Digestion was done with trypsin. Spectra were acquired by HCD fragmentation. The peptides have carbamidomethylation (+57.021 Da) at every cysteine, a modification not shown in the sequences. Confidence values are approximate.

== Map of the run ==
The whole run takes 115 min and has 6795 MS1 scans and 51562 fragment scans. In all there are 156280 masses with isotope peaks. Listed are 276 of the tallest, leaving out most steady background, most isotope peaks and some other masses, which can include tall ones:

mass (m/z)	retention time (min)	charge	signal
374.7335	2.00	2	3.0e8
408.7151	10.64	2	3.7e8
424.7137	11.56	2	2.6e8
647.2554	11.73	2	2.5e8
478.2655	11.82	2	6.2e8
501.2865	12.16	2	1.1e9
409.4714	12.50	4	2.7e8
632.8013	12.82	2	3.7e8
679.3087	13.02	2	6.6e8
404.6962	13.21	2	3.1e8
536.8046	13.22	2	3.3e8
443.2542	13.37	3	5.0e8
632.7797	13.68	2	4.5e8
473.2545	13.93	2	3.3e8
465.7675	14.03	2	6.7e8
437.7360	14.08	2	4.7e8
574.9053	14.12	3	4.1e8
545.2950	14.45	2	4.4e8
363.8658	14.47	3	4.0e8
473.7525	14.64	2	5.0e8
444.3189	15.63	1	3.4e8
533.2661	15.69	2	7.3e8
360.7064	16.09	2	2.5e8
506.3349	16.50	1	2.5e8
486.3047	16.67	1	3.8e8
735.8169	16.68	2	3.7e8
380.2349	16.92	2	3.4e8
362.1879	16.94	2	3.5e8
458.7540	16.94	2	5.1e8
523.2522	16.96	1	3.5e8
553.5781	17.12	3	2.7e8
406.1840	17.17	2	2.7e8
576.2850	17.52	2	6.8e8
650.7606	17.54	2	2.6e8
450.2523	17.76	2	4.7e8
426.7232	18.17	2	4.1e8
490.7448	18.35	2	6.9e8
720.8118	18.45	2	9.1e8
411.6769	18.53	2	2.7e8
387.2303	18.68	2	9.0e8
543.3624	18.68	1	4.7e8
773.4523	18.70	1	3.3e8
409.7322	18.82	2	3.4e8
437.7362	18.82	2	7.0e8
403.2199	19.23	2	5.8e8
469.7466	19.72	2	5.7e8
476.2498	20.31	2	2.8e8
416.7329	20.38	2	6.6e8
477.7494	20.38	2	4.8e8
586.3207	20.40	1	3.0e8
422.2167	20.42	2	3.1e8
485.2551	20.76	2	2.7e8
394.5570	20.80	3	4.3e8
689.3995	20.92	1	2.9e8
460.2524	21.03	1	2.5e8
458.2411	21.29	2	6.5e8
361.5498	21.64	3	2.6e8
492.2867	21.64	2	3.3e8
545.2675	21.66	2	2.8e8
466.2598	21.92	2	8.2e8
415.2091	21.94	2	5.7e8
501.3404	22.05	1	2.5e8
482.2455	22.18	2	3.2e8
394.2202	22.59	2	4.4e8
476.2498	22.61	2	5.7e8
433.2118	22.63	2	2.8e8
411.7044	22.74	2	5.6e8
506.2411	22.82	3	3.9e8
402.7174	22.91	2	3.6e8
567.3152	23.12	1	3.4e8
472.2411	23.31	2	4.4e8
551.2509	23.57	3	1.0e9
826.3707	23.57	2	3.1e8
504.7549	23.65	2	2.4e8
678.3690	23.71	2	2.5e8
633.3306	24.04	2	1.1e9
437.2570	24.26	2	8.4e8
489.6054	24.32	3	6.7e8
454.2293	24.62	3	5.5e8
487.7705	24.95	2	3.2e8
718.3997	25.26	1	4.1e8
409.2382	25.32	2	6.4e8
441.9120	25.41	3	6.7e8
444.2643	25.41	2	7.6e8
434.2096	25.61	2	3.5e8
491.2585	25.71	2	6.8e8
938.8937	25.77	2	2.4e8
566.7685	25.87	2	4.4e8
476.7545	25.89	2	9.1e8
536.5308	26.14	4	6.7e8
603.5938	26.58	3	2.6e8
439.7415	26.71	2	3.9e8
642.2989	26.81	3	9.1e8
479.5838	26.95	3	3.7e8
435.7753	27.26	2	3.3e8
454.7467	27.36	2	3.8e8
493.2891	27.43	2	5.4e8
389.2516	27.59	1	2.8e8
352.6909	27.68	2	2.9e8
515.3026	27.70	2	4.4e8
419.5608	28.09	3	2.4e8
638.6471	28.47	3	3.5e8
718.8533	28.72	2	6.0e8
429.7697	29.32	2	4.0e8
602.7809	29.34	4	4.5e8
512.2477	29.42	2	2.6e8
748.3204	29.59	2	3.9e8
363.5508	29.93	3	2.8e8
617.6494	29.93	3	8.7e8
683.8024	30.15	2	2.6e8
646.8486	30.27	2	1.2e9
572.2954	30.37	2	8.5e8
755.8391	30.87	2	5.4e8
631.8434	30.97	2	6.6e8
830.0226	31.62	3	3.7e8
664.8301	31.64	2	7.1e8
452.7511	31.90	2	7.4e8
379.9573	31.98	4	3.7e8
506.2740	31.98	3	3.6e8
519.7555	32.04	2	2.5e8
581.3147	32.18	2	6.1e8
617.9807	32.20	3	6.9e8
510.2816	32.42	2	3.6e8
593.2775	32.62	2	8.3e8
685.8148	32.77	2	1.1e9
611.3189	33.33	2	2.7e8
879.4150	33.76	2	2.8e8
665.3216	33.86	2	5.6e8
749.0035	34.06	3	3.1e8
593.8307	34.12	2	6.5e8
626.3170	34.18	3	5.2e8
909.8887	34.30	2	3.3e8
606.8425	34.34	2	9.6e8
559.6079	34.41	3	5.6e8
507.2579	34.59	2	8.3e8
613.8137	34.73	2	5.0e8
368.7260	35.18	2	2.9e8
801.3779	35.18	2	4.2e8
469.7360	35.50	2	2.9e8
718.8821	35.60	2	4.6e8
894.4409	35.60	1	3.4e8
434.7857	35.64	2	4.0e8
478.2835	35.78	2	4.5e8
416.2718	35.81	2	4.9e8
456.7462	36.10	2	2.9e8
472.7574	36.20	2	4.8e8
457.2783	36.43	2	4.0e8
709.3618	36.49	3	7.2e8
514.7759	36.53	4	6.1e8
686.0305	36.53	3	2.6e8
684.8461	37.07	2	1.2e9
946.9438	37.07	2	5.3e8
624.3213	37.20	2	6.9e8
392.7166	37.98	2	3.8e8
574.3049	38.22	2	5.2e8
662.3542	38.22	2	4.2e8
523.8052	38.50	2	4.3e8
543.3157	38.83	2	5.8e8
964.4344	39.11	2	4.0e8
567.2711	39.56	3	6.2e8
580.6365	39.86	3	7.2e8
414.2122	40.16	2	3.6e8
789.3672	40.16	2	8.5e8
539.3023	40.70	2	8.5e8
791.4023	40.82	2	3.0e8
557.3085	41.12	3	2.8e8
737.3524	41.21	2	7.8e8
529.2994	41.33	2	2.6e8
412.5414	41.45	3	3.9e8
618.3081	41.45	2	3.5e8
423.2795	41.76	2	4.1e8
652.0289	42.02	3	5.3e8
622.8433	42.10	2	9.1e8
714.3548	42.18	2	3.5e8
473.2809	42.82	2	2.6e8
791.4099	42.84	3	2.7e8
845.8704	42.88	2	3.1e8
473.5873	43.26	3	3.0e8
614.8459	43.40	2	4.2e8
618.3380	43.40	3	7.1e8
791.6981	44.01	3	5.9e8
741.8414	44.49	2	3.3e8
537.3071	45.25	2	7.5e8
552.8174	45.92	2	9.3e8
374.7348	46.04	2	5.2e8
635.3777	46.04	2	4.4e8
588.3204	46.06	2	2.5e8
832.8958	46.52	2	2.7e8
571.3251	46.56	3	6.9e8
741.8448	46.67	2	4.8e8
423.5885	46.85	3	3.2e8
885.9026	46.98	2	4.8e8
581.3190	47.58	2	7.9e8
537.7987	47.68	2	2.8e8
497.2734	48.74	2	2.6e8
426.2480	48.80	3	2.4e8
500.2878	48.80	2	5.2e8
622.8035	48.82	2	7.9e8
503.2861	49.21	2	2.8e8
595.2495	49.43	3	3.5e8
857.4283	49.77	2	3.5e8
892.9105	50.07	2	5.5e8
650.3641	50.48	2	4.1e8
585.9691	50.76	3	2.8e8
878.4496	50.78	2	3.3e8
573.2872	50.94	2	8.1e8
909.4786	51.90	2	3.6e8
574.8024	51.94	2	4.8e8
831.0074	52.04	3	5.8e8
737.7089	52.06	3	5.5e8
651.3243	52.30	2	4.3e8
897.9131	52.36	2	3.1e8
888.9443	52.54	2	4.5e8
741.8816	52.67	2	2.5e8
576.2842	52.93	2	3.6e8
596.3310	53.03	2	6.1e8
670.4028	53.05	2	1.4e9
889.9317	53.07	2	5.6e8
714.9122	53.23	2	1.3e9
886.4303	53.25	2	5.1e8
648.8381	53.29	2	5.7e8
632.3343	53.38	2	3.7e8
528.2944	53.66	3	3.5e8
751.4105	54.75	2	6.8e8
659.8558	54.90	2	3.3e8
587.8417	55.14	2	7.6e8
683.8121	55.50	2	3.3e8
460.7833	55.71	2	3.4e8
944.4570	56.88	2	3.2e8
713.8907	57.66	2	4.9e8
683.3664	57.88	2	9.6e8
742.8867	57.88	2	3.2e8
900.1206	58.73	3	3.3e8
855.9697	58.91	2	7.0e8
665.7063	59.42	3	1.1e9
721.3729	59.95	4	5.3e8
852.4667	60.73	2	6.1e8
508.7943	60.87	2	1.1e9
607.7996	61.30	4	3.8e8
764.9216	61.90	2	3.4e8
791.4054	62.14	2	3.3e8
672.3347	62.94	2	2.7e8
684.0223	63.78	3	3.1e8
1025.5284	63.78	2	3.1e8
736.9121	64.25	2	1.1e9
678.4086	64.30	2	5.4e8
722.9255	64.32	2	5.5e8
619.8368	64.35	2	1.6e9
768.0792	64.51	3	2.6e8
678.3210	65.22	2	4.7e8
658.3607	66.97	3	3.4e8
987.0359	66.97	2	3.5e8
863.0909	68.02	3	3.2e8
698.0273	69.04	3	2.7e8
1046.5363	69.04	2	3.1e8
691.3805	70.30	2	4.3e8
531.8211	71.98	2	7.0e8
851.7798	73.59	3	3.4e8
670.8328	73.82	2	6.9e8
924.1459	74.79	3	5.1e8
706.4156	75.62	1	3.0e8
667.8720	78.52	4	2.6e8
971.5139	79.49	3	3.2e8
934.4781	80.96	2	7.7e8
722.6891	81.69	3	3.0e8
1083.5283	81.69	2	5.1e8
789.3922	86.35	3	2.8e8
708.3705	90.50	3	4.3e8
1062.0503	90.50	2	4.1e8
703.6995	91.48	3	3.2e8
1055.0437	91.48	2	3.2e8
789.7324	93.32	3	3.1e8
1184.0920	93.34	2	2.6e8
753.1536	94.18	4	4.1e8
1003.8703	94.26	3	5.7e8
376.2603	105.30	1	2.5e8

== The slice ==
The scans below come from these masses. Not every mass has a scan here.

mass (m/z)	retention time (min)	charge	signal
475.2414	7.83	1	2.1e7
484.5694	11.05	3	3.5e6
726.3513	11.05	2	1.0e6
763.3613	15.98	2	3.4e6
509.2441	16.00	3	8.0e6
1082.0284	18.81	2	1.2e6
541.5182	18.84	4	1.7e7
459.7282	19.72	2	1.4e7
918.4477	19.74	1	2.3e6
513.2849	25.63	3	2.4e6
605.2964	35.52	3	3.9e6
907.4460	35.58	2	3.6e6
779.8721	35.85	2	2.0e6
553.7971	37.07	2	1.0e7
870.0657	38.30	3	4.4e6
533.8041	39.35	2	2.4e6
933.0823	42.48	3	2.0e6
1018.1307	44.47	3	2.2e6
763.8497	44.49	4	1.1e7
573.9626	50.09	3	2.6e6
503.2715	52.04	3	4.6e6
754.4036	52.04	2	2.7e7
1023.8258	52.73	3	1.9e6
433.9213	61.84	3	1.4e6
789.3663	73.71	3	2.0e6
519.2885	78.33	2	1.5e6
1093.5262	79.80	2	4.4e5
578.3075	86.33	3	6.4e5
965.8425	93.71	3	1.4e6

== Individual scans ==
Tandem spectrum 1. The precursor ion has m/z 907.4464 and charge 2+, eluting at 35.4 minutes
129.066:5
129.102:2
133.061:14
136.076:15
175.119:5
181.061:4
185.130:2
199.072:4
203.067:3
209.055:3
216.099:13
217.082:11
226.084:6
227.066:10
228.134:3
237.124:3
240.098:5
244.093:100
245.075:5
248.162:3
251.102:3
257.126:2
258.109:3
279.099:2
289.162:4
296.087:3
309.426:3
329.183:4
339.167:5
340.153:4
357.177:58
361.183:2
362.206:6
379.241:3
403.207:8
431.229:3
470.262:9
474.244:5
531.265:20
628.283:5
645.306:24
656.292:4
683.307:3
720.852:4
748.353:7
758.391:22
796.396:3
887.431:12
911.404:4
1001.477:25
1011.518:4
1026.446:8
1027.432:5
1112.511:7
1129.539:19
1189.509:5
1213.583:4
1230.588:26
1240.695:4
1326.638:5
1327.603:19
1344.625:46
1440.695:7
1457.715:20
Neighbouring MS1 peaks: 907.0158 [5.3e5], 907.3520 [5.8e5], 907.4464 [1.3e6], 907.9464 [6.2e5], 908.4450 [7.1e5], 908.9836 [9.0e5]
Matched peaks:
| m/z | ion |
|---|---|
| 129.066 | internal GA |
| 175.119 | y1 |
| 216.099 | a2 |
| 226.084 | b2-H2O |
| 227.066 | b2-NH3 |
| 228.134 | internal LN |
| 244.093 | b2 |
| 289.162 | y2 |
| 329.183 | a3 |
| 339.167 | b3-H2O |
| 340.153 | b3-NH3 |
| 357.177 | b3 |
| 403.207 | y3 |
| 470.262 | b4 |
| 474.244 | y4 |
| 531.265 | y5 |
| 628.283 | y6-NH3 |
| 645.306 | y6 |
| 720.852 | y13-NH3++ |
| 758.391 | y7 |
| 887.431 | y8 |
| 1001.477 | y9 |
| 1112.511 | y10-NH3 |
| 1129.539 | y10 |
| 1230.588 | y11 |
| 1327.603 | y12-NH3 |
| 1344.625 | y12 |
| 1440.695 | y13-NH3 |
| 1457.715 | y13 |
Match: DQLLNTQNELNGANNR
Match confidence: 99%

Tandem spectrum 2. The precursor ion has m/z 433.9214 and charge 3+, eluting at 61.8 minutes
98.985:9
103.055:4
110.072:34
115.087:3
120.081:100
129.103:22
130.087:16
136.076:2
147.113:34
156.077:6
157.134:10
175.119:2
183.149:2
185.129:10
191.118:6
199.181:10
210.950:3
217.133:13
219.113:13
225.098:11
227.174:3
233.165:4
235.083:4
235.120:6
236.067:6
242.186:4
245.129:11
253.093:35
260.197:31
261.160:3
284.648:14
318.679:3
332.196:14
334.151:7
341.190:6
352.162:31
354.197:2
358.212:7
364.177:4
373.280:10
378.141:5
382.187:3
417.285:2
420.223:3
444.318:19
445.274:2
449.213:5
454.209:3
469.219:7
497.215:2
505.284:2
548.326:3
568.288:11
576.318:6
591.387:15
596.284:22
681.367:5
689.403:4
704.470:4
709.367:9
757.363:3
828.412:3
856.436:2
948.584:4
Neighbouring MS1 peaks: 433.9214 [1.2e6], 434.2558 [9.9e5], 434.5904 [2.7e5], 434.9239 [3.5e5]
Matched peaks:
| m/z | ion |
|---|---|
| 110.072 | immonium H |
| 120.081 | immonium F |
| 129.103 | y1-H2O |
| 130.087 | y1-NH3 |
| 147.113 | y1 |
| 157.134 | internal AI-CO |
| 185.129 | internal AI |
| 191.118 | internal FA-CO |
| 199.181 | internal II-CO |
| 217.133 | internal PF-CO |
| 219.113 | internal FA |
| 225.098 | internal DH-CO |
| 227.174 | internal II |
| 233.165 | internal FL-CO |
| 235.120 | internal HP |
| 242.186 | y2-H2O |
| 245.129 | internal PF |
| 253.093 | internal DH |
| 260.197 | y2 |
| 261.160 | internal FL |
| 332.196 | internal LFA |
| 334.151 | b3-H2O |
| 352.162 | b3 |
| 358.212 | internal PFL |
| 373.280 | y3 |
| 382.187 | internal HPF |
| 444.318 | y4 |
| 449.213 | b4 |
| 497.215 | internal DHPF |
| 505.284 | internal PFLF |
| 568.288 | a5 |
| 576.318 | internal PFLFA |
| 591.387 | y5 |
| 596.284 | b5 |
| 681.367 | a6 |
| 689.403 | internal PFLFAI |
| 704.470 | y6 |
| 709.367 | b6 |
| 856.436 | b7 |
| 948.584 | y8 |
Match: VDHPFLFAIIK
Match confidence: 99%

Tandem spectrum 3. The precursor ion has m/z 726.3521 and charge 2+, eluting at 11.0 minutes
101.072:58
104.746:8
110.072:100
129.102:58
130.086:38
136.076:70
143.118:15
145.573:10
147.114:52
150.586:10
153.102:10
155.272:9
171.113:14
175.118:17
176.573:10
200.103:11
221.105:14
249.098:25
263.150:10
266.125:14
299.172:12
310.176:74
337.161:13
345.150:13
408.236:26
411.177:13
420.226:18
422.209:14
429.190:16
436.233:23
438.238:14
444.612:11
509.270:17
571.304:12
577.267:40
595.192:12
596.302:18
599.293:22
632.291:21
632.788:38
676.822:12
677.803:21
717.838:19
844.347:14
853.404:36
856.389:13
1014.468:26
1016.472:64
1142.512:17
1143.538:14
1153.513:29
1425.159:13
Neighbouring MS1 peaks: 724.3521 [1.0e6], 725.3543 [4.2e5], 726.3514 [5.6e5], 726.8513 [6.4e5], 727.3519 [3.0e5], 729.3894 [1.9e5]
Matched peaks:
| m/z | ion |
|---|---|
| 101.072 | immonium Q |
| 110.072 | immonium H |
| 129.102 | y1-H2O |
| 130.086 | y1-NH3 |
| 136.076 | immonium Y |
| 143.118 | a2 |
| 147.114 | y1 |
| 153.102 | b2-H2O |
| 171.113 | b2 |
| 200.103 | internal AQ |
| 266.125 | internal QH |
| 299.172 | b3 |
| 310.176 | y2 |
| 337.161 | internal AQH |
| 408.236 | a4 |
| 420.226 | y3-H2O |
| 429.190 | internal QHY |
| 436.233 | b4 |
| 438.238 | y3 |
| 509.270 | y4 |
| 577.267 | y9++ |
| 596.302 | y5 |
| 599.293 | b5 |
| 632.291 | y10-H2O++ |
| 632.788 | y10-NH3++ |
| 676.822 | y11++ |
| 717.838 | p-NH3++ |
| 853.404 | y7 |
| 856.389 | b7 |
| 1014.468 | b9 |
| 1016.472 | y8 |
| 1142.512 | b10 |
| 1153.513 | y9 |
Match: VAQHYQESAQYK
Match confidence: 99%

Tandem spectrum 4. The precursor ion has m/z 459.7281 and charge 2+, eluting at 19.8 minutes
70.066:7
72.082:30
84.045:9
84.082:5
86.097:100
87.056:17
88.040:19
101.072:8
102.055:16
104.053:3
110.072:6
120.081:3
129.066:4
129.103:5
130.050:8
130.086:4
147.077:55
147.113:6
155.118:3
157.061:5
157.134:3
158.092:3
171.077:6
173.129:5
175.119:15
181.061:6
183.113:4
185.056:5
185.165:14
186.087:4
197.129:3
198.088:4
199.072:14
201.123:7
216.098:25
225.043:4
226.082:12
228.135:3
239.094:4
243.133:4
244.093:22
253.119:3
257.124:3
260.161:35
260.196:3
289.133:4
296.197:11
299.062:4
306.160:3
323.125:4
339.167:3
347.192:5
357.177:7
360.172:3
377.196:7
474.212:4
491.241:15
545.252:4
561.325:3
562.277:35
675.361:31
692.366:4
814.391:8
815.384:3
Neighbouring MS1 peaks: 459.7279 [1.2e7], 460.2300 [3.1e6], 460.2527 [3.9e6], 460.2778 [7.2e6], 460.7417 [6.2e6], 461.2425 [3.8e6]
Matched peaks:
| m/z | ion |
|---|---|
| 84.045 | immonium E-H2O |
| 86.097 | immonium L/I |
| 87.056 | a1 |
| 102.055 | immonium E |
| 104.053 | immonium M |
| 158.092 | y1-NH3 |
| 175.119 | y1 |
| 186.087 | internal AN |
| 216.098 | a2 |
| 226.082 | b2-H2O |
| 243.133 | internal EL |
| 244.093 | b2 |
| 257.124 | internal ANA |
| 289.133 | y2-NH3 |
| 306.160 | y2 |
| 339.167 | b3-H2O |
| 357.177 | b3 |
| 360.172 | y3-NH3 |
| 377.196 | y3 |
| 474.212 | y4-NH3 |
| 491.241 | y4 |
| 545.252 | y5-NH3 |
| 562.277 | y5 |
| 675.361 | y6 |
Match: NELANAMR
Match confidence: 99%

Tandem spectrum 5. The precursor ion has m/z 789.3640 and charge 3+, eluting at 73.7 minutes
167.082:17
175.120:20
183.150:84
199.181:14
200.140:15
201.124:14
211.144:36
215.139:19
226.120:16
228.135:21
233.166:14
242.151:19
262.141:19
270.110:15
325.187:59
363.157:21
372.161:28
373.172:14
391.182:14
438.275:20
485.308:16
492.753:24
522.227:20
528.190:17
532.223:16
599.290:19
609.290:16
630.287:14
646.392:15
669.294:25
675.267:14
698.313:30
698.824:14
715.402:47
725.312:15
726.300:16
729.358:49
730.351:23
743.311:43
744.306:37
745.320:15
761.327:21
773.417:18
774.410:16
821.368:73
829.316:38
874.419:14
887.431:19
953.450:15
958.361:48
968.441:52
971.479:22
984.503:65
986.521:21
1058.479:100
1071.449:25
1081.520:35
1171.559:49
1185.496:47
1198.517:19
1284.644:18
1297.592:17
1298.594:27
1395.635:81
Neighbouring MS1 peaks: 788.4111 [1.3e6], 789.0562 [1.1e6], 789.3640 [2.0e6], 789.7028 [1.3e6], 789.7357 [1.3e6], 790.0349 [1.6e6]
Matched peaks:
| m/z | ion |
|---|---|
| 262.141 | y2 |
| 325.187 | internal PLN |
| 373.172 | y3-H2O |
| 391.182 | y3 |
| 438.275 | internal IPLN |
| 522.227 | y4 |
| 532.223 | b5 |
| 669.294 | y5 |
| 698.313 | y11++ |
| 743.311 | b7-H2O |
| 744.306 | b7-NH3 |
| 761.327 | b7 |
| 829.316 | y6 |
| 953.450 | b9-H2O |
| 958.361 | y7 |
| 971.479 | b9 |
| 1071.449 | y8 |
| 1185.496 | y9 |
| 1298.594 | y10 |
| 1395.635 | y11 |
Match: QMSANQTPIPLNIECFMEDK
Match confidence: 90%
Looks chimeric with: DRETGAVVDDLIIFPDDAEFK, charge 3, m/z 789.06; its peaks: y5 609.290, b6 630.287, b7 729.358, y7 821.368, y8 968.441, b10 1058.479, y9 1081.520, b11 1171.559, b12 1284.644

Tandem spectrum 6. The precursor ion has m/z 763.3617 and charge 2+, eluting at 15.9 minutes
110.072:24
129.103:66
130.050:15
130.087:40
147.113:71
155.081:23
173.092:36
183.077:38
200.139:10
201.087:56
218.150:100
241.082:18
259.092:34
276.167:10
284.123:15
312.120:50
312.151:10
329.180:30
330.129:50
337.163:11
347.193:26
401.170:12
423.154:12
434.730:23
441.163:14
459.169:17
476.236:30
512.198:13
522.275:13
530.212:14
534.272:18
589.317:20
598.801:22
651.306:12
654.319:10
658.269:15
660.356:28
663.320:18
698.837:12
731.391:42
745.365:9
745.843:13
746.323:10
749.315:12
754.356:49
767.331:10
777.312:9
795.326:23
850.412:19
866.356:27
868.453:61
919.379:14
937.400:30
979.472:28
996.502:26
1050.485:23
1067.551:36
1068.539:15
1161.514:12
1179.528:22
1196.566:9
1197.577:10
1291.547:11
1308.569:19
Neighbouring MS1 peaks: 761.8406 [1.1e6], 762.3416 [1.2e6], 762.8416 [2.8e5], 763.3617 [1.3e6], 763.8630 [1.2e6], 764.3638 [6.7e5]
Matched peaks:
| m/z | ion |
|---|---|
| 110.072 | immonium H |
| 129.103 | y1-H2O |
| 130.087 | y1-NH3 |
| 147.113 | y1 |
| 173.092 | a2 |
| 183.077 | b2-H2O |
| 200.139 | y2-H2O |
| 201.087 | b2 |
| 218.150 | y2 |
| 241.082 | internal EE-H2O |
| 259.092 | internal EE |
| 312.120 | b3-H2O |
| 329.180 | y3-H2O |
| 330.129 | b3 |
| 337.163 | internal AQH |
| 347.193 | y3 |
| 434.730 | y8++ |
| 441.163 | b4-H2O |
| 459.169 | b4 |
| 476.236 | y4 |
| 512.198 | b5-H2O |
| 530.212 | b5 |
| 534.272 | y10++ |
| 589.317 | y5 |
| 598.801 | y11++ |
| 654.319 | y12-H2O++ |
| 658.269 | b6 |
| 660.356 | y6 |
| 663.320 | y12++ |
| 698.837 | y13++ |
| 731.391 | y7 |
| 754.356 | p-H2O++ |
| 767.331 | a7 |
| 777.312 | b7-H2O |
| 795.326 | b7 |
| 866.356 | b8 |
| 868.453 | y8 |
| 937.400 | b9 |
| 996.502 | y9 |
| 1050.485 | b10 |
| 1067.551 | y10 |
| 1161.514 | b11-H2O |
| 1179.528 | b11 |
| 1291.547 | b12-NH3 |
| 1308.569 | b12 |
Match: EAEEAQHAALEEAK
Match confidence: 99%

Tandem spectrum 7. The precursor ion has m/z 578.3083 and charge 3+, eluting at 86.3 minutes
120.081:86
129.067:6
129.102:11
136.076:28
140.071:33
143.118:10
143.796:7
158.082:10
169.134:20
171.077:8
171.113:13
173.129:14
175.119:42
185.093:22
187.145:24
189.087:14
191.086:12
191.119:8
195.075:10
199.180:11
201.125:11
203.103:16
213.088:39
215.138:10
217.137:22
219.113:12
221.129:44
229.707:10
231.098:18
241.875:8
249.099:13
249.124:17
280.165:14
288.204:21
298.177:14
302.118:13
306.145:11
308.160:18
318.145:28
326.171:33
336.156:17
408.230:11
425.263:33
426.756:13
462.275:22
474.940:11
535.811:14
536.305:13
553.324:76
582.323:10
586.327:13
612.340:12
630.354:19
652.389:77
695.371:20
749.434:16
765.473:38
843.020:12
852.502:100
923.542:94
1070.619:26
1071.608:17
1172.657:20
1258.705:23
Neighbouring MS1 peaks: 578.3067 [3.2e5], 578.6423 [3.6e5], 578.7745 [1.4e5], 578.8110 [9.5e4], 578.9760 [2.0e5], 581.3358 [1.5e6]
Matched peaks:
| m/z | ion |
|---|---|
| 120.081 | immonium F |
| 171.077 | internal ST-H2O |
| 173.129 | internal SL-CO |
| 175.119 | y1 |
| 187.145 | internal TI-CO |
| 189.087 | internal ST |
| 191.119 | internal FA-CO |
| 201.125 | internal SL |
| 203.103 | a2 |
| 213.088 | b2-H2O |
| 215.138 | internal TI |
| 219.113 | internal FA |
| 221.129 | internal TF-CO |
| 231.098 | b2 |
| 249.124 | internal TF |
| 288.204 | y2 |
| 306.145 | internal FAS |
| 318.145 | internal STF-H2O |
| 326.171 | b3-H2O |
| 336.156 | internal STF |
| 425.263 | y3 |
| 426.756 | y7++ |
| 462.275 | y8++ |
| 535.811 | y9++ |
| 553.324 | y4 |
| 586.327 | y10++ |
| 652.389 | y5 |
| 695.371 | y12++ |
| 765.473 | y6 |
| 852.502 | y7 |
| 923.542 | y8 |
| 1070.619 | y9 |
| 1258.705 | y11 |
Match: ETIMSTFASLVQHLR
Match confidence: 99%

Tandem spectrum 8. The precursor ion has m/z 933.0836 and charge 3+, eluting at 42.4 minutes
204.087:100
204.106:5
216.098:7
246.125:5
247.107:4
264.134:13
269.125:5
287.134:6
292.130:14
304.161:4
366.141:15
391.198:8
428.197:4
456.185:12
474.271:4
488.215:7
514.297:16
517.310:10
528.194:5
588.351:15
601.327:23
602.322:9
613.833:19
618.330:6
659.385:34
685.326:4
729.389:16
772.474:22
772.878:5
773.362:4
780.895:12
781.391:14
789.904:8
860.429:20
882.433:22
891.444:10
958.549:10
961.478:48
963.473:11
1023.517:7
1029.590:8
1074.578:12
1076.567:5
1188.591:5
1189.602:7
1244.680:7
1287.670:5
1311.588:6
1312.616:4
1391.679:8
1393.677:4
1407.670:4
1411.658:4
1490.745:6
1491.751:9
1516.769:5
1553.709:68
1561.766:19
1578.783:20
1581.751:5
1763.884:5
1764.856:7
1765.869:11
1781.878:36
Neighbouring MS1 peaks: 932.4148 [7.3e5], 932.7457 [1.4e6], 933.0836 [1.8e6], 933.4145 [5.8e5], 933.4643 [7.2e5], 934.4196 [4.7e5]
Matched peaks:
| m/z | ion |
|---|---|
| 204.087 | HexNAc |
| 216.098 | internal QS |
| 264.134 | a2 |
| 287.134 | y2-NH3 |
| 292.130 | b2 |
| 304.161 | y2 |
| 366.141 | HexHexNAc |
| 391.198 | b3 |
| 488.215 | b4-NH3 |
| 514.297 | y4 |
| 528.194 | Hex2HexNAc |
| 601.327 | y5 |
| 618.330 | b5 |
| 729.389 | y6 |
| 789.904 | Y0++ |
| 860.429 | y7 |
| 891.444 | Y1++ |
| 961.478 | y8 |
| 1074.578 | y9 |
| 1188.591 | y10 |
| 1287.670 | y11 |
| 1578.783 | Y0 |
| 1781.878 | Y1 |
Match: QYVNITMQSPIER with an N-glycan of about 1216 Da, composition not settled, taking the precursor as the M+2 isotope peak
Match confidence: 90%

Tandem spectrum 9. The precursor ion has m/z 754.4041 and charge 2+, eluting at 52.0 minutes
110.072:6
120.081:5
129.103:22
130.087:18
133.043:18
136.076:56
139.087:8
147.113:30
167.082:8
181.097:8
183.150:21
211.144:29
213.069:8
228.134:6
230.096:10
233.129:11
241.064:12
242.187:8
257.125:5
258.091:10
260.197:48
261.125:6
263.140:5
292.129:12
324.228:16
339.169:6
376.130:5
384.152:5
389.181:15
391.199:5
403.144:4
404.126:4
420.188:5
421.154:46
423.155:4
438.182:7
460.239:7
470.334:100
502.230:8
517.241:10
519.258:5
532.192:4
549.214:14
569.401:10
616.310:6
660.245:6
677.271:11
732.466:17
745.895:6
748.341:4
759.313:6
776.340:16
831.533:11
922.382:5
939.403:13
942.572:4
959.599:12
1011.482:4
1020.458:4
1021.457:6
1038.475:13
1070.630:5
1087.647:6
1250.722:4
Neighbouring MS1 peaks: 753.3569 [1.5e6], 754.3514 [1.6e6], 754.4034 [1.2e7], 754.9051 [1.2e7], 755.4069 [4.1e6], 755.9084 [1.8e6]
Matched peaks:
| m/z | ion |
|---|---|
| 129.103 | y1-H2O |
| 130.087 | y1-NH3 |
| 133.043 | a1 |
| 136.076 | immonium Y |
| 147.113 | y1 |
| 183.150 | internal PI-CO |
| 211.144 | internal PI |
| 228.134 | internal QV |
| 230.096 | a2 |
| 233.129 | internal PY-CO |
| 242.187 | y2-H2O |
| 257.125 | internal QQ |
| 258.091 | b2 |
| 260.197 | y2 |
| 261.125 | internal PY |
| 263.140 | internal VY |
| 292.129 | internal YQ |
| 324.228 | internal PIL |
| 389.181 | internal PYQ |
| 391.199 | internal QVY |
| 403.144 | b3-H2O |
| 420.188 | internal YQQ |
| 421.154 | b3 |
| 470.334 | y4 |
| 517.241 | internal PYQQ |
| 519.258 | internal YQQV |
| 532.192 | b4-NH3 |
| 549.214 | b4 |
| 569.401 | y5 |
| 616.310 | internal PYQQV |
| 660.245 | b5-NH3 |
| 677.271 | b5 |
| 732.466 | y6 |
| 745.895 | p-NH3++ |
| 748.341 | a6 |
| 759.313 | b6-NH3 |
| 776.340 | b6 |
| 831.533 | y7 |
| 922.382 | b7-NH3 |
| 939.403 | b7 |
| 942.572 | y8-NH3 |
| 959.599 | y8 |
| 1020.458 | b8-H2O |
| 1038.475 | b8 |
| 1070.630 | y9-NH3 |
| 1087.647 | y9 |
| 1250.722 | y10 |
Match: CPYQQVYVPILK
Match confidence: 99%

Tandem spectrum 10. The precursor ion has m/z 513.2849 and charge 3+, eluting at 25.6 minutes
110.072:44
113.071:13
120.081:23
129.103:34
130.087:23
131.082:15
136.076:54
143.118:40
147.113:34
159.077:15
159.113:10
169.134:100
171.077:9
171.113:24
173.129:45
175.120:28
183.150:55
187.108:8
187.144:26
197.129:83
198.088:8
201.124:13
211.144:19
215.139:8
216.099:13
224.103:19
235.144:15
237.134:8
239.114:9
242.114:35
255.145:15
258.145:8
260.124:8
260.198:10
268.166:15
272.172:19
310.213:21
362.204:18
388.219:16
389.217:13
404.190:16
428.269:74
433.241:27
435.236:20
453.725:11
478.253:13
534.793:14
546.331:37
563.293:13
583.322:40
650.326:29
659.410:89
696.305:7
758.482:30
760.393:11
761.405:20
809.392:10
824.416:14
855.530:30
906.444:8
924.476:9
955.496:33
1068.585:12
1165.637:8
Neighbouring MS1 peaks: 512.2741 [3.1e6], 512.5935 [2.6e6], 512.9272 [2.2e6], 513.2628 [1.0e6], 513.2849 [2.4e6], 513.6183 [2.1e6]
Matched peaks:
| m/z | ion |
|---|---|
| 110.072 | immonium H |
| 129.103 | y1-H2O |
| 130.087 | y1-NH3 |
| 131.082 | a2 |
| 147.113 | y1 |
| 159.077 | b2 |
| 242.114 | b3-H2O |
| 260.124 | b3 |
| 260.198 | y2 |
| 478.253 | y9++ |
| 534.793 | y10++ |
| 583.322 | y11++ |
| 955.496 | y9 |
| 1068.585 | y10 |
| 1165.637 | y11 |
Match: ASTLPLGSSNHNVIK
Match confidence: 99%
Looks chimeric with: VAPVILASQK, charge 2, m/z 513.32; its peaks: b2 171.113, b3 268.166, y3 362.204, y4 433.241, y6 659.410, y7 758.482, y8 855.530

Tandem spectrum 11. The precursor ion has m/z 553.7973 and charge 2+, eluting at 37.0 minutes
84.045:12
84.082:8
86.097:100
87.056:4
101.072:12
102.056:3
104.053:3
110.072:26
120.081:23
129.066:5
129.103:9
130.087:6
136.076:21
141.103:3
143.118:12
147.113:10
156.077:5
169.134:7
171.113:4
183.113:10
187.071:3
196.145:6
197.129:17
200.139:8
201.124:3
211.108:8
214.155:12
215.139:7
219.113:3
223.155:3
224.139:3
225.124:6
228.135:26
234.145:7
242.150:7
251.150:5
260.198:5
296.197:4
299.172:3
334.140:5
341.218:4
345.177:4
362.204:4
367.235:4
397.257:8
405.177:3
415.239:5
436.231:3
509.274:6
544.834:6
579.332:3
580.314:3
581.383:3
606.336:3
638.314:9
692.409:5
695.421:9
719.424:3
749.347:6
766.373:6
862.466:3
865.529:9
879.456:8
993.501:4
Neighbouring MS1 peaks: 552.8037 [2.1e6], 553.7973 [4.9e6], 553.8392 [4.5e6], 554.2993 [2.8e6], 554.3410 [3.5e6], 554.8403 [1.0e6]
Matched peaks:
| m/z | ion |
|---|---|
| 84.045 | immonium E-H2O |
| 84.082 | immonium K-NH3 |
| 86.097 | immonium L/I |
| 87.056 | immonium N |
| 101.072 | immonium Q |
| 102.056 | immonium E |
| 129.103 | y1-H2O |
| 130.087 | y1-NH3 |
| 136.076 | immonium Y |
| 147.113 | y1 |
| 200.139 | a2 |
| 201.124 | y2-NH3 |
| 211.108 | b2-NH3 |
| 228.135 | b2 |
| 638.314 | y5 |
| 879.456 | y7 |
| 993.501 | y8 |
Match: INQLYEQAK
Match confidence: 30%
Close rivals: LNLQENTFK (prob. 30%)
Looks chimeric with: QLGINALHIK, charge 2, m/z 553.84; its peaks: b2 242.150, y2 260.198, b3 299.172, y3 397.257, y6 695.421, y8 865.529

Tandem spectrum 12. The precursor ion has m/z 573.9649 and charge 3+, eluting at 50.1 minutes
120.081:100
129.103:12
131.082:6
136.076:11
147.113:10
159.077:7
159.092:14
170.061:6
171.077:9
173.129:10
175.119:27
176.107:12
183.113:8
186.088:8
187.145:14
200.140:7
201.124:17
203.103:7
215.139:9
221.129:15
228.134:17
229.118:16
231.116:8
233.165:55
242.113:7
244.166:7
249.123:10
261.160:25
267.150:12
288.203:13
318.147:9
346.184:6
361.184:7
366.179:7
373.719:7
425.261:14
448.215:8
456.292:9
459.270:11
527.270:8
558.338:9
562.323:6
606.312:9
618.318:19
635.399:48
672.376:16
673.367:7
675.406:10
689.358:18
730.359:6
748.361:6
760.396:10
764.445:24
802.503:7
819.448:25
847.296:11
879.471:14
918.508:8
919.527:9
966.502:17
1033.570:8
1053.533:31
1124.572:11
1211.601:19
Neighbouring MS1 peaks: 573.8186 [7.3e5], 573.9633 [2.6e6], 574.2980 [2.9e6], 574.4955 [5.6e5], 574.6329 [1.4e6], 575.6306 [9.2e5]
Matched peaks:
| m/z | ion |
|---|---|
| 120.081 | immonium F |
| 131.082 | internal SA-CO |
| 159.077 | internal SA |
| 175.119 | y1 |
| 221.129 | internal FT-CO |
| 233.165 | a2 |
| 249.123 | internal FT |
| 261.160 | b2 |
| 288.203 | y2 |
| 373.719 | y6-H2O++ |
| 425.261 | y3 |
| 527.270 | y9++ |
| 635.399 | y5 |
| 730.359 | y13++ |
| 764.445 | y6 |
| 879.471 | y7 |
| 966.502 | y8 |
| 1053.533 | y9 |
| 1124.572 | y10 |
| 1211.601 | y11 |
Match: IFFTSASSDEPLHIR
Match confidence: 99%
Looks chimeric with: LNMLLTSLNK, charge 2, m/z 573.83; its peaks: y1 147.113, b2 228.134, y5 562.323, y6 675.406, y8 919.527, y9 1033.570

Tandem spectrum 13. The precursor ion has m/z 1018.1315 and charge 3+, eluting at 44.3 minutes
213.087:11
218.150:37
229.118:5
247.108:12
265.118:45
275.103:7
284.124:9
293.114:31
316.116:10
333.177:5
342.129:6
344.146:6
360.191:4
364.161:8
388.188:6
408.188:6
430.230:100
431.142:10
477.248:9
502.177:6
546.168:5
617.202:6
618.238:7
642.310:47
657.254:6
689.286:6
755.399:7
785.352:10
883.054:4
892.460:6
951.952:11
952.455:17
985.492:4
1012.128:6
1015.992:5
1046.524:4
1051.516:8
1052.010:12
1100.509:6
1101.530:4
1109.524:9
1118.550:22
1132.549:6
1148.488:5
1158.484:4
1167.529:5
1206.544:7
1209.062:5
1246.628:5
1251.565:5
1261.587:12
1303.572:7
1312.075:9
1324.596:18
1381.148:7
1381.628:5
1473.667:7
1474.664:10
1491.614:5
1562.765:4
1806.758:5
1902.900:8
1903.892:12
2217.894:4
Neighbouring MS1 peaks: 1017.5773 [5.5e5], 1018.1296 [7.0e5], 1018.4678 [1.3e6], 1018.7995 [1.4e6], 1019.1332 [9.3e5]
Matched peaks:
| m/z | ion |
|---|---|
| 213.087 | internal PD |
| 218.150 | y2 |
| 229.118 | internal ID |
| 265.118 | a2 |
| 275.103 | b2-H2O |
| 284.124 | internal PDA |
| 293.114 | b2 |
| 316.116 | internal DAE |
| 333.177 | y3 |
| 342.129 | internal PED |
| 344.146 | internal IDD |
| 364.161 | internal PEH |
| 388.188 | b3-H2O |
| 430.230 | y4 |
| 431.142 | internal DDAE |
| 477.248 | internal PEHI |
| 618.238 | b5-H2O |
| 642.310 | y6 |
| 657.254 | internal PEDWE |
| 689.286 | b6-H2O |
| 755.399 | y7 |
| 785.352 | internal PEDWEK |
| 892.460 | y8 |
| 951.952 | y16++ |
| 952.455 | y16++ M+1 |
| 1012.128 | p-H2O+++ |
| 1015.992 | y17++ |
| 1051.516 | y18++ |
| 1052.010 | y18++ M+1 |
| 1100.509 | y19-NH3++ |
| 1101.530 | y10-NH3 |
| 1118.550 | y10 |
| 1209.062 | y21++ |
| 1246.628 | y11 |
| 1303.572 | b22-NH3++ |
| 1312.075 | b22++ |
| 1491.614 | b13 |
| 1806.758 | b15 |
| 1902.900 | y16 |
| 1903.892 | y16 M+1 |
Match: EYIDDAEDAKPEDWEKPEHIPDPDAK
Match confidence: 99%

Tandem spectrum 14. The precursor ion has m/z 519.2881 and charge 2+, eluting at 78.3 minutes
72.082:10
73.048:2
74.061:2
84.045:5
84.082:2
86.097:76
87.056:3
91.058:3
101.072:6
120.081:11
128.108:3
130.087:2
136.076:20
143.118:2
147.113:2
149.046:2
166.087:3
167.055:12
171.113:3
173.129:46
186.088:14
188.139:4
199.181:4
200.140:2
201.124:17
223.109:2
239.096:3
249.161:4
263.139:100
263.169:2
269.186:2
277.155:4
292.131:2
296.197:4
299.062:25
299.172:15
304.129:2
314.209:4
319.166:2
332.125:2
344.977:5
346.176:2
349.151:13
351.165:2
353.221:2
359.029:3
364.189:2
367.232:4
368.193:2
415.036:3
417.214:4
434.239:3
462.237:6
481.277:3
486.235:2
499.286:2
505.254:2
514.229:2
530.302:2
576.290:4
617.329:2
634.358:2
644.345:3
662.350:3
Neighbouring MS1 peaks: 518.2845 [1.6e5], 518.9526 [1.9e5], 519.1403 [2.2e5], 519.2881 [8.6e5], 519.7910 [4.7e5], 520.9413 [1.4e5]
Matched peaks:
| m/z | ion |
|---|---|
| 84.045 | immonium Q-NH3 |
| 86.097 | immonium L/I |
| 101.072 | immonium Q |
| 120.081 | immonium F |
| 136.076 | immonium Y |
| 143.118 | internal IG-CO |
| 166.087 | y1 |
| 171.113 | internal IG |
| 173.129 | a2 |
| 186.088 | internal GQ |
| 201.124 | b2 |
| 249.161 | internal YL-CO |
| 263.139 | y2 |
| 277.155 | internal YL |
| 292.131 | internal QY |
| 296.197 | b3-H2O |
| 299.172 | internal IGQ |
| 314.209 | b3 |
| 349.151 | internal GQY |
| 353.221 | b4-H2O |
| 462.237 | internal IGQY |
| 481.277 | b5-H2O |
| 499.286 | b5 |
| 634.358 | a6 |
| 644.345 | b6-H2O |
| 662.350 | b6 |
Match: SIIGQYLPF
Match confidence: 99%

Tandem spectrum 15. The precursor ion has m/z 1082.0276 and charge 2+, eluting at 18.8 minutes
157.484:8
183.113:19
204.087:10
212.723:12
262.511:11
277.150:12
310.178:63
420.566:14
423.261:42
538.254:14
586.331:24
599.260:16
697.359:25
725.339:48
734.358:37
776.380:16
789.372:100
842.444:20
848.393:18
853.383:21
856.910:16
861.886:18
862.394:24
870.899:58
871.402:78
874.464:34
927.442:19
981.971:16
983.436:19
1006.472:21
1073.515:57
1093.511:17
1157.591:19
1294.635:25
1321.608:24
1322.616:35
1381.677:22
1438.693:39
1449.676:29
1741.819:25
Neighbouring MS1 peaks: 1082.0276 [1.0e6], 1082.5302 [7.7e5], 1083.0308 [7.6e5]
Matched peaks:
| m/z | ion |
|---|---|
| 183.113 | b2-H2O |
| 310.178 | y2 |
| 423.261 | y3 |
| 538.254 | b11-H2O++ |
| 586.331 | y4 |
| 697.359 | y5-NH3 |
| 725.339 | b14++ |
| 789.372 | b15++ |
| 842.444 | y6 |
| 861.886 | b16-H2O++ |
| 862.394 | b16-NH3++ |
| 870.899 | b16++ |
| 871.402 | b16++ M+1 |
| 927.442 | b17++ |
| 981.971 | y17++ |
| 1006.472 | b10 |
| 1073.515 | p-NH3++ |
| 1093.511 | b11 |
| 1157.591 | y9 |
| 1294.635 | y10 |
| 1321.608 | b13 |
| 1322.616 | b13 M+1 |
| 1381.677 | y11 |
| 1438.693 | y12 |
| 1449.676 | b14 |
Match: VTATNTHGSHSVEQQYIYK
Match confidence: 99%

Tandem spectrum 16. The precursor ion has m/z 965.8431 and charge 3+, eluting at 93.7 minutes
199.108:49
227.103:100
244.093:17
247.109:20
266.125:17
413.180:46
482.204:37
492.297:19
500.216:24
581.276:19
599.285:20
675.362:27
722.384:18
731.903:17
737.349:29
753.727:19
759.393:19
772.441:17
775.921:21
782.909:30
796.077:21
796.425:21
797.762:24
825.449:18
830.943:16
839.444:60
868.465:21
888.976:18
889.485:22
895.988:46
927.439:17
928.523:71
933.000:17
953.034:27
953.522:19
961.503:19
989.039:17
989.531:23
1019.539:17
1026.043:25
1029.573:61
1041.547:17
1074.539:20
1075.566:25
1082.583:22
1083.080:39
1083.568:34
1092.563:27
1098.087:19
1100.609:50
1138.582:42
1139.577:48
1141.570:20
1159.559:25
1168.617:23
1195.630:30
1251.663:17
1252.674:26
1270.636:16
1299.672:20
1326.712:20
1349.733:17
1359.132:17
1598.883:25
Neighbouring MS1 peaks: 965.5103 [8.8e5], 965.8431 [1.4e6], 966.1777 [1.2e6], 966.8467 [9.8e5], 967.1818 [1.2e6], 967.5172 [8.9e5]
Matched peaks: none
Match: none found

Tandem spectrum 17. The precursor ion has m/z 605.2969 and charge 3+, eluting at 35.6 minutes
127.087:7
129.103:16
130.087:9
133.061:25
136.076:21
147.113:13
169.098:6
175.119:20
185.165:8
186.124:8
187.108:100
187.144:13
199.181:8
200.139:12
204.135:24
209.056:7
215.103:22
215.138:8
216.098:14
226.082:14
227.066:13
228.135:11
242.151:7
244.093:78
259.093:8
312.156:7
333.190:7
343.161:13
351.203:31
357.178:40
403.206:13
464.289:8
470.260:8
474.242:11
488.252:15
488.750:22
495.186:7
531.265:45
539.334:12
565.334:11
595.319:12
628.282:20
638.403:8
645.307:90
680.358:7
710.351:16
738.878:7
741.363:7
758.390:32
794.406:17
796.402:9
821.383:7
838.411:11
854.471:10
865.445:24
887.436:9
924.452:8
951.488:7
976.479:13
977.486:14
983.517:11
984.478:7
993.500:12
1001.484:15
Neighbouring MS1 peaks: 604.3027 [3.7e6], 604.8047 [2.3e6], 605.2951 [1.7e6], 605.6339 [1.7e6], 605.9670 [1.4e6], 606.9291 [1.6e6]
The same neutral mass as scan 1, at another charge and at about the same time. Shared peaks include that scan's y1, y3, y4, y5, y6, y7, y8 and y9.
Matched peaks:
| m/z | ion |
|---|---|
| 175.119 | y1 |
| 216.098 | a2 |
| 226.082 | b2-H2O |
| 227.066 | b2-NH3 |
| 244.093 | b2 |
| 357.178 | b3 |
| 403.206 | y3 |
| 470.260 | b4 |
| 474.242 | y4 |
| 531.265 | y5 |
| 628.282 | y6-NH3 |
| 645.307 | y6 |
| 741.363 | y7-NH3 |
| 758.390 | y7 |
| 887.436 | y8 |
| 1001.484 | y9 |
Match: DQLLNTQNELNGANNR
Match confidence: 99%
Looks chimeric with: DVQANDTLFGK, charge 2, m/z 604.30; its peaks: y1 147.113, y2 204.135, b2 215.103, b3 343.161, y3 351.203, y4 464.289, y5 565.334, y6 680.358, y7 794.406, y8 865.445, y9 993.500

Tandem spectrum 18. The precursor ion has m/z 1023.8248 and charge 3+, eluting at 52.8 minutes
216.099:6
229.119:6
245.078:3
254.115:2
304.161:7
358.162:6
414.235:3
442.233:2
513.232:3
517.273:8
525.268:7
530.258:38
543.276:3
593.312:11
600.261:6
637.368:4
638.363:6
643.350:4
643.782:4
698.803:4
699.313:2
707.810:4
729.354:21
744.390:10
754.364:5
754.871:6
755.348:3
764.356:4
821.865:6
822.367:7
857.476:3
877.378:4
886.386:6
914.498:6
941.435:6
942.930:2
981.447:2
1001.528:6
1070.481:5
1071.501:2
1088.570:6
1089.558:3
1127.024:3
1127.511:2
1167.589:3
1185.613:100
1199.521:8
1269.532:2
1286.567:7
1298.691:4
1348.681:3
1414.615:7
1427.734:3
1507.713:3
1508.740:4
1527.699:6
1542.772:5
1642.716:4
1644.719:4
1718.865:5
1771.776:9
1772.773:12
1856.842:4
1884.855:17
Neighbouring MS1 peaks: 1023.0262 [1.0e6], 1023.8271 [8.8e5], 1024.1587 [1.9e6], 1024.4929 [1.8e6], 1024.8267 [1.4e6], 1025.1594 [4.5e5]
Matched peaks:
| m/z | ion |
|---|---|
| 216.099 | internal SQ |
| 229.119 | internal LD |
| 245.078 | internal DE |
| 304.161 | y2 |
| 358.162 | internal LDE |
| 442.233 | internal PSSGL |
| 513.232 | y4-NH3 |
| 517.273 | b5 |
| 530.258 | y4 |
| 543.276 | internal PSSGLT |
| 593.312 | y11++ |
| 600.261 | b11++ |
| 643.350 | y5 |
| 643.782 | b12++ |
| 698.803 | b13-H2O++ |
| 707.810 | b13++ |
| 729.354 | b7 |
| 744.390 | y6 |
| 755.348 | b14-H2O++ |
| 764.356 | b14++ |
| 821.865 | b15++ |
| 822.367 | b15++ M+1 |
| 857.476 | y7 |
| 877.378 | b16-H2O++ |
| 886.386 | b16++ |
| 914.498 | y8 |
| 941.435 | b9 |
| 942.930 | b17++ |
| 1001.528 | y9 |
| 1070.481 | b10 |
| 1088.570 | y10 |
| 1185.613 | y11 |
| 1199.521 | b11 |
| 1269.532 | b12-NH3 |
| 1286.567 | b12 |
| 1298.691 | y12 |
| 1414.615 | b13 |
| 1427.734 | y13 |
| 1527.699 | b14 |
| 1542.772 | y14 |
| 1642.716 | b15 |
| 1771.776 | b16 |
| 1772.773 | b16 M+1 |
| 1884.855 | b17 |
Match: SSSVRPDPDEESQLDEIPSSGLTIPEER
Match confidence: 99%

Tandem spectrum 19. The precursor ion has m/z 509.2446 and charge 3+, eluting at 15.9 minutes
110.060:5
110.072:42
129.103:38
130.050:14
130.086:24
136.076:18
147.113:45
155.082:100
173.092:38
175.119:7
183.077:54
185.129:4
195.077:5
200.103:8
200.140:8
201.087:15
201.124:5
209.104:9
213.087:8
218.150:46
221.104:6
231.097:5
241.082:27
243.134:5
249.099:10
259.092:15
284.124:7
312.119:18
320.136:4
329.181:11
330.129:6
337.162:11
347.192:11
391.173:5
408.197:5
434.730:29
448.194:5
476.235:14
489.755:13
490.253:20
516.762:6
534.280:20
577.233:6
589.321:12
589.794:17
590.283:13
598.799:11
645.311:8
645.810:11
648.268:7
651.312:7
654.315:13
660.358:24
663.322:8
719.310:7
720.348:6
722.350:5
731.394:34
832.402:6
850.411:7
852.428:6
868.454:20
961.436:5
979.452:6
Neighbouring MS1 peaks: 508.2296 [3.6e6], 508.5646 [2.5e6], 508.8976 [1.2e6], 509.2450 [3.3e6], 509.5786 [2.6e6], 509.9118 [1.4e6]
Same neutral mass as scan 6, at another charge and at about the same time. The peaks in common include scan 6's y5, y6, y7, y8, y8++, y10++, y11++ and y12++.
Matched peaks:
| m/z | ion |
|---|---|
| 110.072 | immonium H |
| 129.103 | y1-H2O |
| 130.086 | y1-NH3 |
| 147.113 | y1 |
| 173.092 | a2 |
| 183.077 | b2-H2O |
| 185.129 | internal AL |
| 200.103 | internal AQ |
| 200.140 | y2-H2O |
| 201.087 | b2 |
| 201.124 | y2-NH3 |
| 209.104 | internal HA |
| 218.150 | y2 |
| 231.097 | internal EE-CO |
| 241.082 | internal EE-H2O |
| 243.134 | internal LE |
| 259.092 | internal EE |
| 312.119 | b3-H2O |
| 329.181 | y3-H2O |
| 330.129 | b3 |
| 337.162 | internal AQH |
| 347.192 | y3 |
| 408.197 | internal AQHA |
| 434.730 | y8++ |
| 476.235 | y4 |
| 489.755 | y9-H2O++ |
| 534.280 | y10++ |
| 589.321 | y5 |
| 589.794 | y11-H2O++ |
| 590.283 | y11-NH3++ |
| 598.799 | y11++ |
| 654.315 | y12-H2O++ |
| 660.358 | y6 |
| 663.322 | y12++ |
| 731.394 | y7 |
| 868.454 | y8 |
Match: EAEEAQHAALEEAK
Match confidence: 99%

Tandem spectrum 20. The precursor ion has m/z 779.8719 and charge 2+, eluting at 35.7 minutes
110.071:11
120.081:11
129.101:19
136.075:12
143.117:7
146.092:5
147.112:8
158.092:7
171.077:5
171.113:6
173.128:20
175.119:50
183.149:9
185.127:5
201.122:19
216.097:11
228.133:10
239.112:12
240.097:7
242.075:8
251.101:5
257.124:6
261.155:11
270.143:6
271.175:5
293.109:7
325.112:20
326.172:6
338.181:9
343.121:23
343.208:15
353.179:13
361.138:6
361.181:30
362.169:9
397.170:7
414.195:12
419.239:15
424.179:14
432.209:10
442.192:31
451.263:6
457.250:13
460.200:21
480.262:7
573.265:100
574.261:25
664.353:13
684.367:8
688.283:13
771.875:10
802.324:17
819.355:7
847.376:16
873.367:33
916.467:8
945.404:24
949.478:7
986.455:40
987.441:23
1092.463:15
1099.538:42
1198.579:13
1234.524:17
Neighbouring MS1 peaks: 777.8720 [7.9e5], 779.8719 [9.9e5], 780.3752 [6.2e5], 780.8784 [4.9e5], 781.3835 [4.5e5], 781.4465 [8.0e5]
Matched peaks:
| m/z | ion |
|---|---|
| 158.092 | y1-NH3 |
| 173.128 | internal TV-CO |
| 175.119 | y1 |
| 185.127 | internal LA |
| 201.122 | internal TV |
| 242.075 | b3-H2O |
| 343.121 | b4-H2O |
| 361.138 | b4 |
| 361.181 | y3 |
| 432.209 | a5 |
| 442.192 | b5-H2O |
| 460.200 | b5 |
| 573.265 | y5 |
| 688.283 | y6 |
| 802.324 | y7 |
| 873.367 | y8 |
| 986.455 | y9 |
| 1099.538 | y10 |
| 1198.579 | b12 |
Match: N[Deamidated]GSTVILANDPDADR
Match confidence: 98%

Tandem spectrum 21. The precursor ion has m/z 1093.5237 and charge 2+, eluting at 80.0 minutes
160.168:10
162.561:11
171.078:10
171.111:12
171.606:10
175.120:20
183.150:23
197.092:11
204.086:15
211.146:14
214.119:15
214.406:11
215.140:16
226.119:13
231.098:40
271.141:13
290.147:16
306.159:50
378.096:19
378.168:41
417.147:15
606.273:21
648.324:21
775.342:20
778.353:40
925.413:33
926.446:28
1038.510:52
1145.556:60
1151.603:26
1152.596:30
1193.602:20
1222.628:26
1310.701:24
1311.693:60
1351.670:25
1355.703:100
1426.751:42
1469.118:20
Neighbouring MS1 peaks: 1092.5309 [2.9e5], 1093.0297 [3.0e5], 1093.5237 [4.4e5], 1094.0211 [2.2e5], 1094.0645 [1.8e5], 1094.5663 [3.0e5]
Matched peaks: none
Match: no confident match

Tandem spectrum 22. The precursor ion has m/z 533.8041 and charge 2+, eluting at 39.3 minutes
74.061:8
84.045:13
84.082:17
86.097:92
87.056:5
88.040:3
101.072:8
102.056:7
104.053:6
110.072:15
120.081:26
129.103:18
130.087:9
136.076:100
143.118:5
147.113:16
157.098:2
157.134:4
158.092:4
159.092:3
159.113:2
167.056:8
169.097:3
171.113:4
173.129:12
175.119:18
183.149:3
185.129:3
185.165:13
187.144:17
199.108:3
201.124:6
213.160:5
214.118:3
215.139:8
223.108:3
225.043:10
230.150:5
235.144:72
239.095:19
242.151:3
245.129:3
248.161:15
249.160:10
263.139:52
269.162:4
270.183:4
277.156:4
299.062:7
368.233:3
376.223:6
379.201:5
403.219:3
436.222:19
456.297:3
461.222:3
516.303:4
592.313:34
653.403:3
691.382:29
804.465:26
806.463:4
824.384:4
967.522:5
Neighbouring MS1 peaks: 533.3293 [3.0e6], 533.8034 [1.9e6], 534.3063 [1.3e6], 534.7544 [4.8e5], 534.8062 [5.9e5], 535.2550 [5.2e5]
Matched peaks:
| m/z | ion |
|---|---|
| 74.061 | immonium T |
| 84.082 | immonium K-NH3 |
| 86.097 | immonium L/I |
| 104.053 | immonium M |
| 129.103 | y1-H2O |
| 130.087 | y1-NH3 |
| 136.076 | immonium Y |
| 147.113 | y1 |
| 157.098 | internal VG |
| 185.165 | internal IV-CO |
| 213.160 | internal IV |
| 214.118 | internal GVG |
| 230.150 | y2-H2O |
| 235.144 | a2 |
| 245.129 | b2-H2O |
| 248.161 | y2 |
| 249.160 | internal YI-CO |
| 263.139 | b2 |
| 270.183 | internal IVG |
| 277.156 | internal YI |
| 376.223 | b3 |
| 379.201 | y3 |
| 436.222 | y4 |
| 592.313 | y6 |
| 691.382 | y7 |
| 804.465 | y8 |
| 967.522 | y9 |
Match: VYIVGVGMTK
Match confidence: 99%

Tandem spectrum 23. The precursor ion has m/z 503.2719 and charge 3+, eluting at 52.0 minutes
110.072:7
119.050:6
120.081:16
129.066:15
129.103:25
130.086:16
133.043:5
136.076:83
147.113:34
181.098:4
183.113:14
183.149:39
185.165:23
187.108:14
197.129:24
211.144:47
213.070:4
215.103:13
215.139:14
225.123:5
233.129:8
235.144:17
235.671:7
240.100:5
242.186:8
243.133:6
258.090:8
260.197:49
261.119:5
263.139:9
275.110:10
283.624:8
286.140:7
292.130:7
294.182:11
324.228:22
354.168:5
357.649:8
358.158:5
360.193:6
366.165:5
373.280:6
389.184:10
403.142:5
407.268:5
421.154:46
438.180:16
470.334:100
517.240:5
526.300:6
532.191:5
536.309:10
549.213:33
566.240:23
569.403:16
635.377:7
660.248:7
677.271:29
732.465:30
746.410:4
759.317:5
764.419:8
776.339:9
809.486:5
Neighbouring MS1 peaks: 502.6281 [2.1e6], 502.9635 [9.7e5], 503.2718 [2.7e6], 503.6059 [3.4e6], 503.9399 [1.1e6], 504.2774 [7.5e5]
Same neutral mass as scan 9, at another charge and at about the same time. The peaks in common include that scan's b4, b5, b6, y1, y2, y4, y5 and y6.
Matched peaks:
| m/z | ion |
|---|---|
| 129.103 | y1-H2O |
| 130.086 | y1-NH3 |
| 133.043 | a1 |
| 136.076 | immonium Y |
| 147.113 | y1 |
| 183.149 | internal PI-CO |
| 197.129 | internal VP |
| 211.144 | internal PI |
| 235.144 | internal VY-CO |
| 235.671 | y4++ |
| 242.186 | y2-H2O |
| 258.090 | b2 |
| 260.197 | y2 |
| 263.139 | internal VY |
| 292.130 | internal YQ |
| 324.228 | internal PIL |
| 360.193 | internal YVP |
| 373.280 | y3 |
| 389.184 | internal PYQ |
| 403.142 | b3-H2O |
| 421.154 | b3 |
| 470.334 | y4 |
| 517.240 | internal PYQQ |
| 532.191 | b4-NH3 |
| 549.213 | b4 |
| 569.403 | y5 |
| 660.248 | b5-NH3 |
| 677.271 | b5 |
| 732.465 | y6 |
| 759.317 | b6-NH3 |
| 776.339 | b6 |
Match: CPYQQVYVPILK
Match confidence: 99%

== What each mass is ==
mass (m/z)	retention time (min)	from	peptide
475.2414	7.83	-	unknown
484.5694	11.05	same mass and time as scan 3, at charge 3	VAQHYQESAQYK
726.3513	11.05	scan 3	VAQHYQESAQYK
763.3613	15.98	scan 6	EAEEAQHAALEEAK
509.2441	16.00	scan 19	EAEEAQHAALEEAK
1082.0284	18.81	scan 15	VTATNTHGSHSVEQQYIYK
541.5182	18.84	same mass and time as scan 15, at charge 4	VTATNTHGSHSVEQQYIYK
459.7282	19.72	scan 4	NELANAMR
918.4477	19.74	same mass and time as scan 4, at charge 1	NELANAMR
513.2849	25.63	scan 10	ASTLPLGSSNHNVIK
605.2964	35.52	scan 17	DQLLNTQNELNGANNR
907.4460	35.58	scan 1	DQLLNTQNELNGANNR
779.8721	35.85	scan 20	N[Deamidated]GSTVILANDPDADR
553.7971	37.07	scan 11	INQLYEQAK (only a guess)
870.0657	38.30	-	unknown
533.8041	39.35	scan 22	VYIVGVGMTK
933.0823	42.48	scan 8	QYVNITMQSPIER, glycosylated (about 1216 Da of glycan, composition uncertain), taking the precursor as the M+2 isotope peak
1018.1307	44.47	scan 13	EYIDDAEDAKPEDWEKPEHIPDPDAK
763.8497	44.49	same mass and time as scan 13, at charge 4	EYIDDAEDAKPEDWEKPEHIPDPDAK
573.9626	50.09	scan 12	IFFTSASSDEPLHIR
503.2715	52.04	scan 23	CPYQQVYVPILK
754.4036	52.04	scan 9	CPYQQVYVPILK
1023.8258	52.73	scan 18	SSSVRPDPDEESQLDEIPSSGLTIPEER
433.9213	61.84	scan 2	VDHPFLFAIIK
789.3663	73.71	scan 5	QMSANQTPIPLNIECFMEDK
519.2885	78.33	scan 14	SIIGQYLPF
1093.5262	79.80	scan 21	unknown
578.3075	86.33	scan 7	ETIMSTFASLVQHLR
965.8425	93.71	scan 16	unknown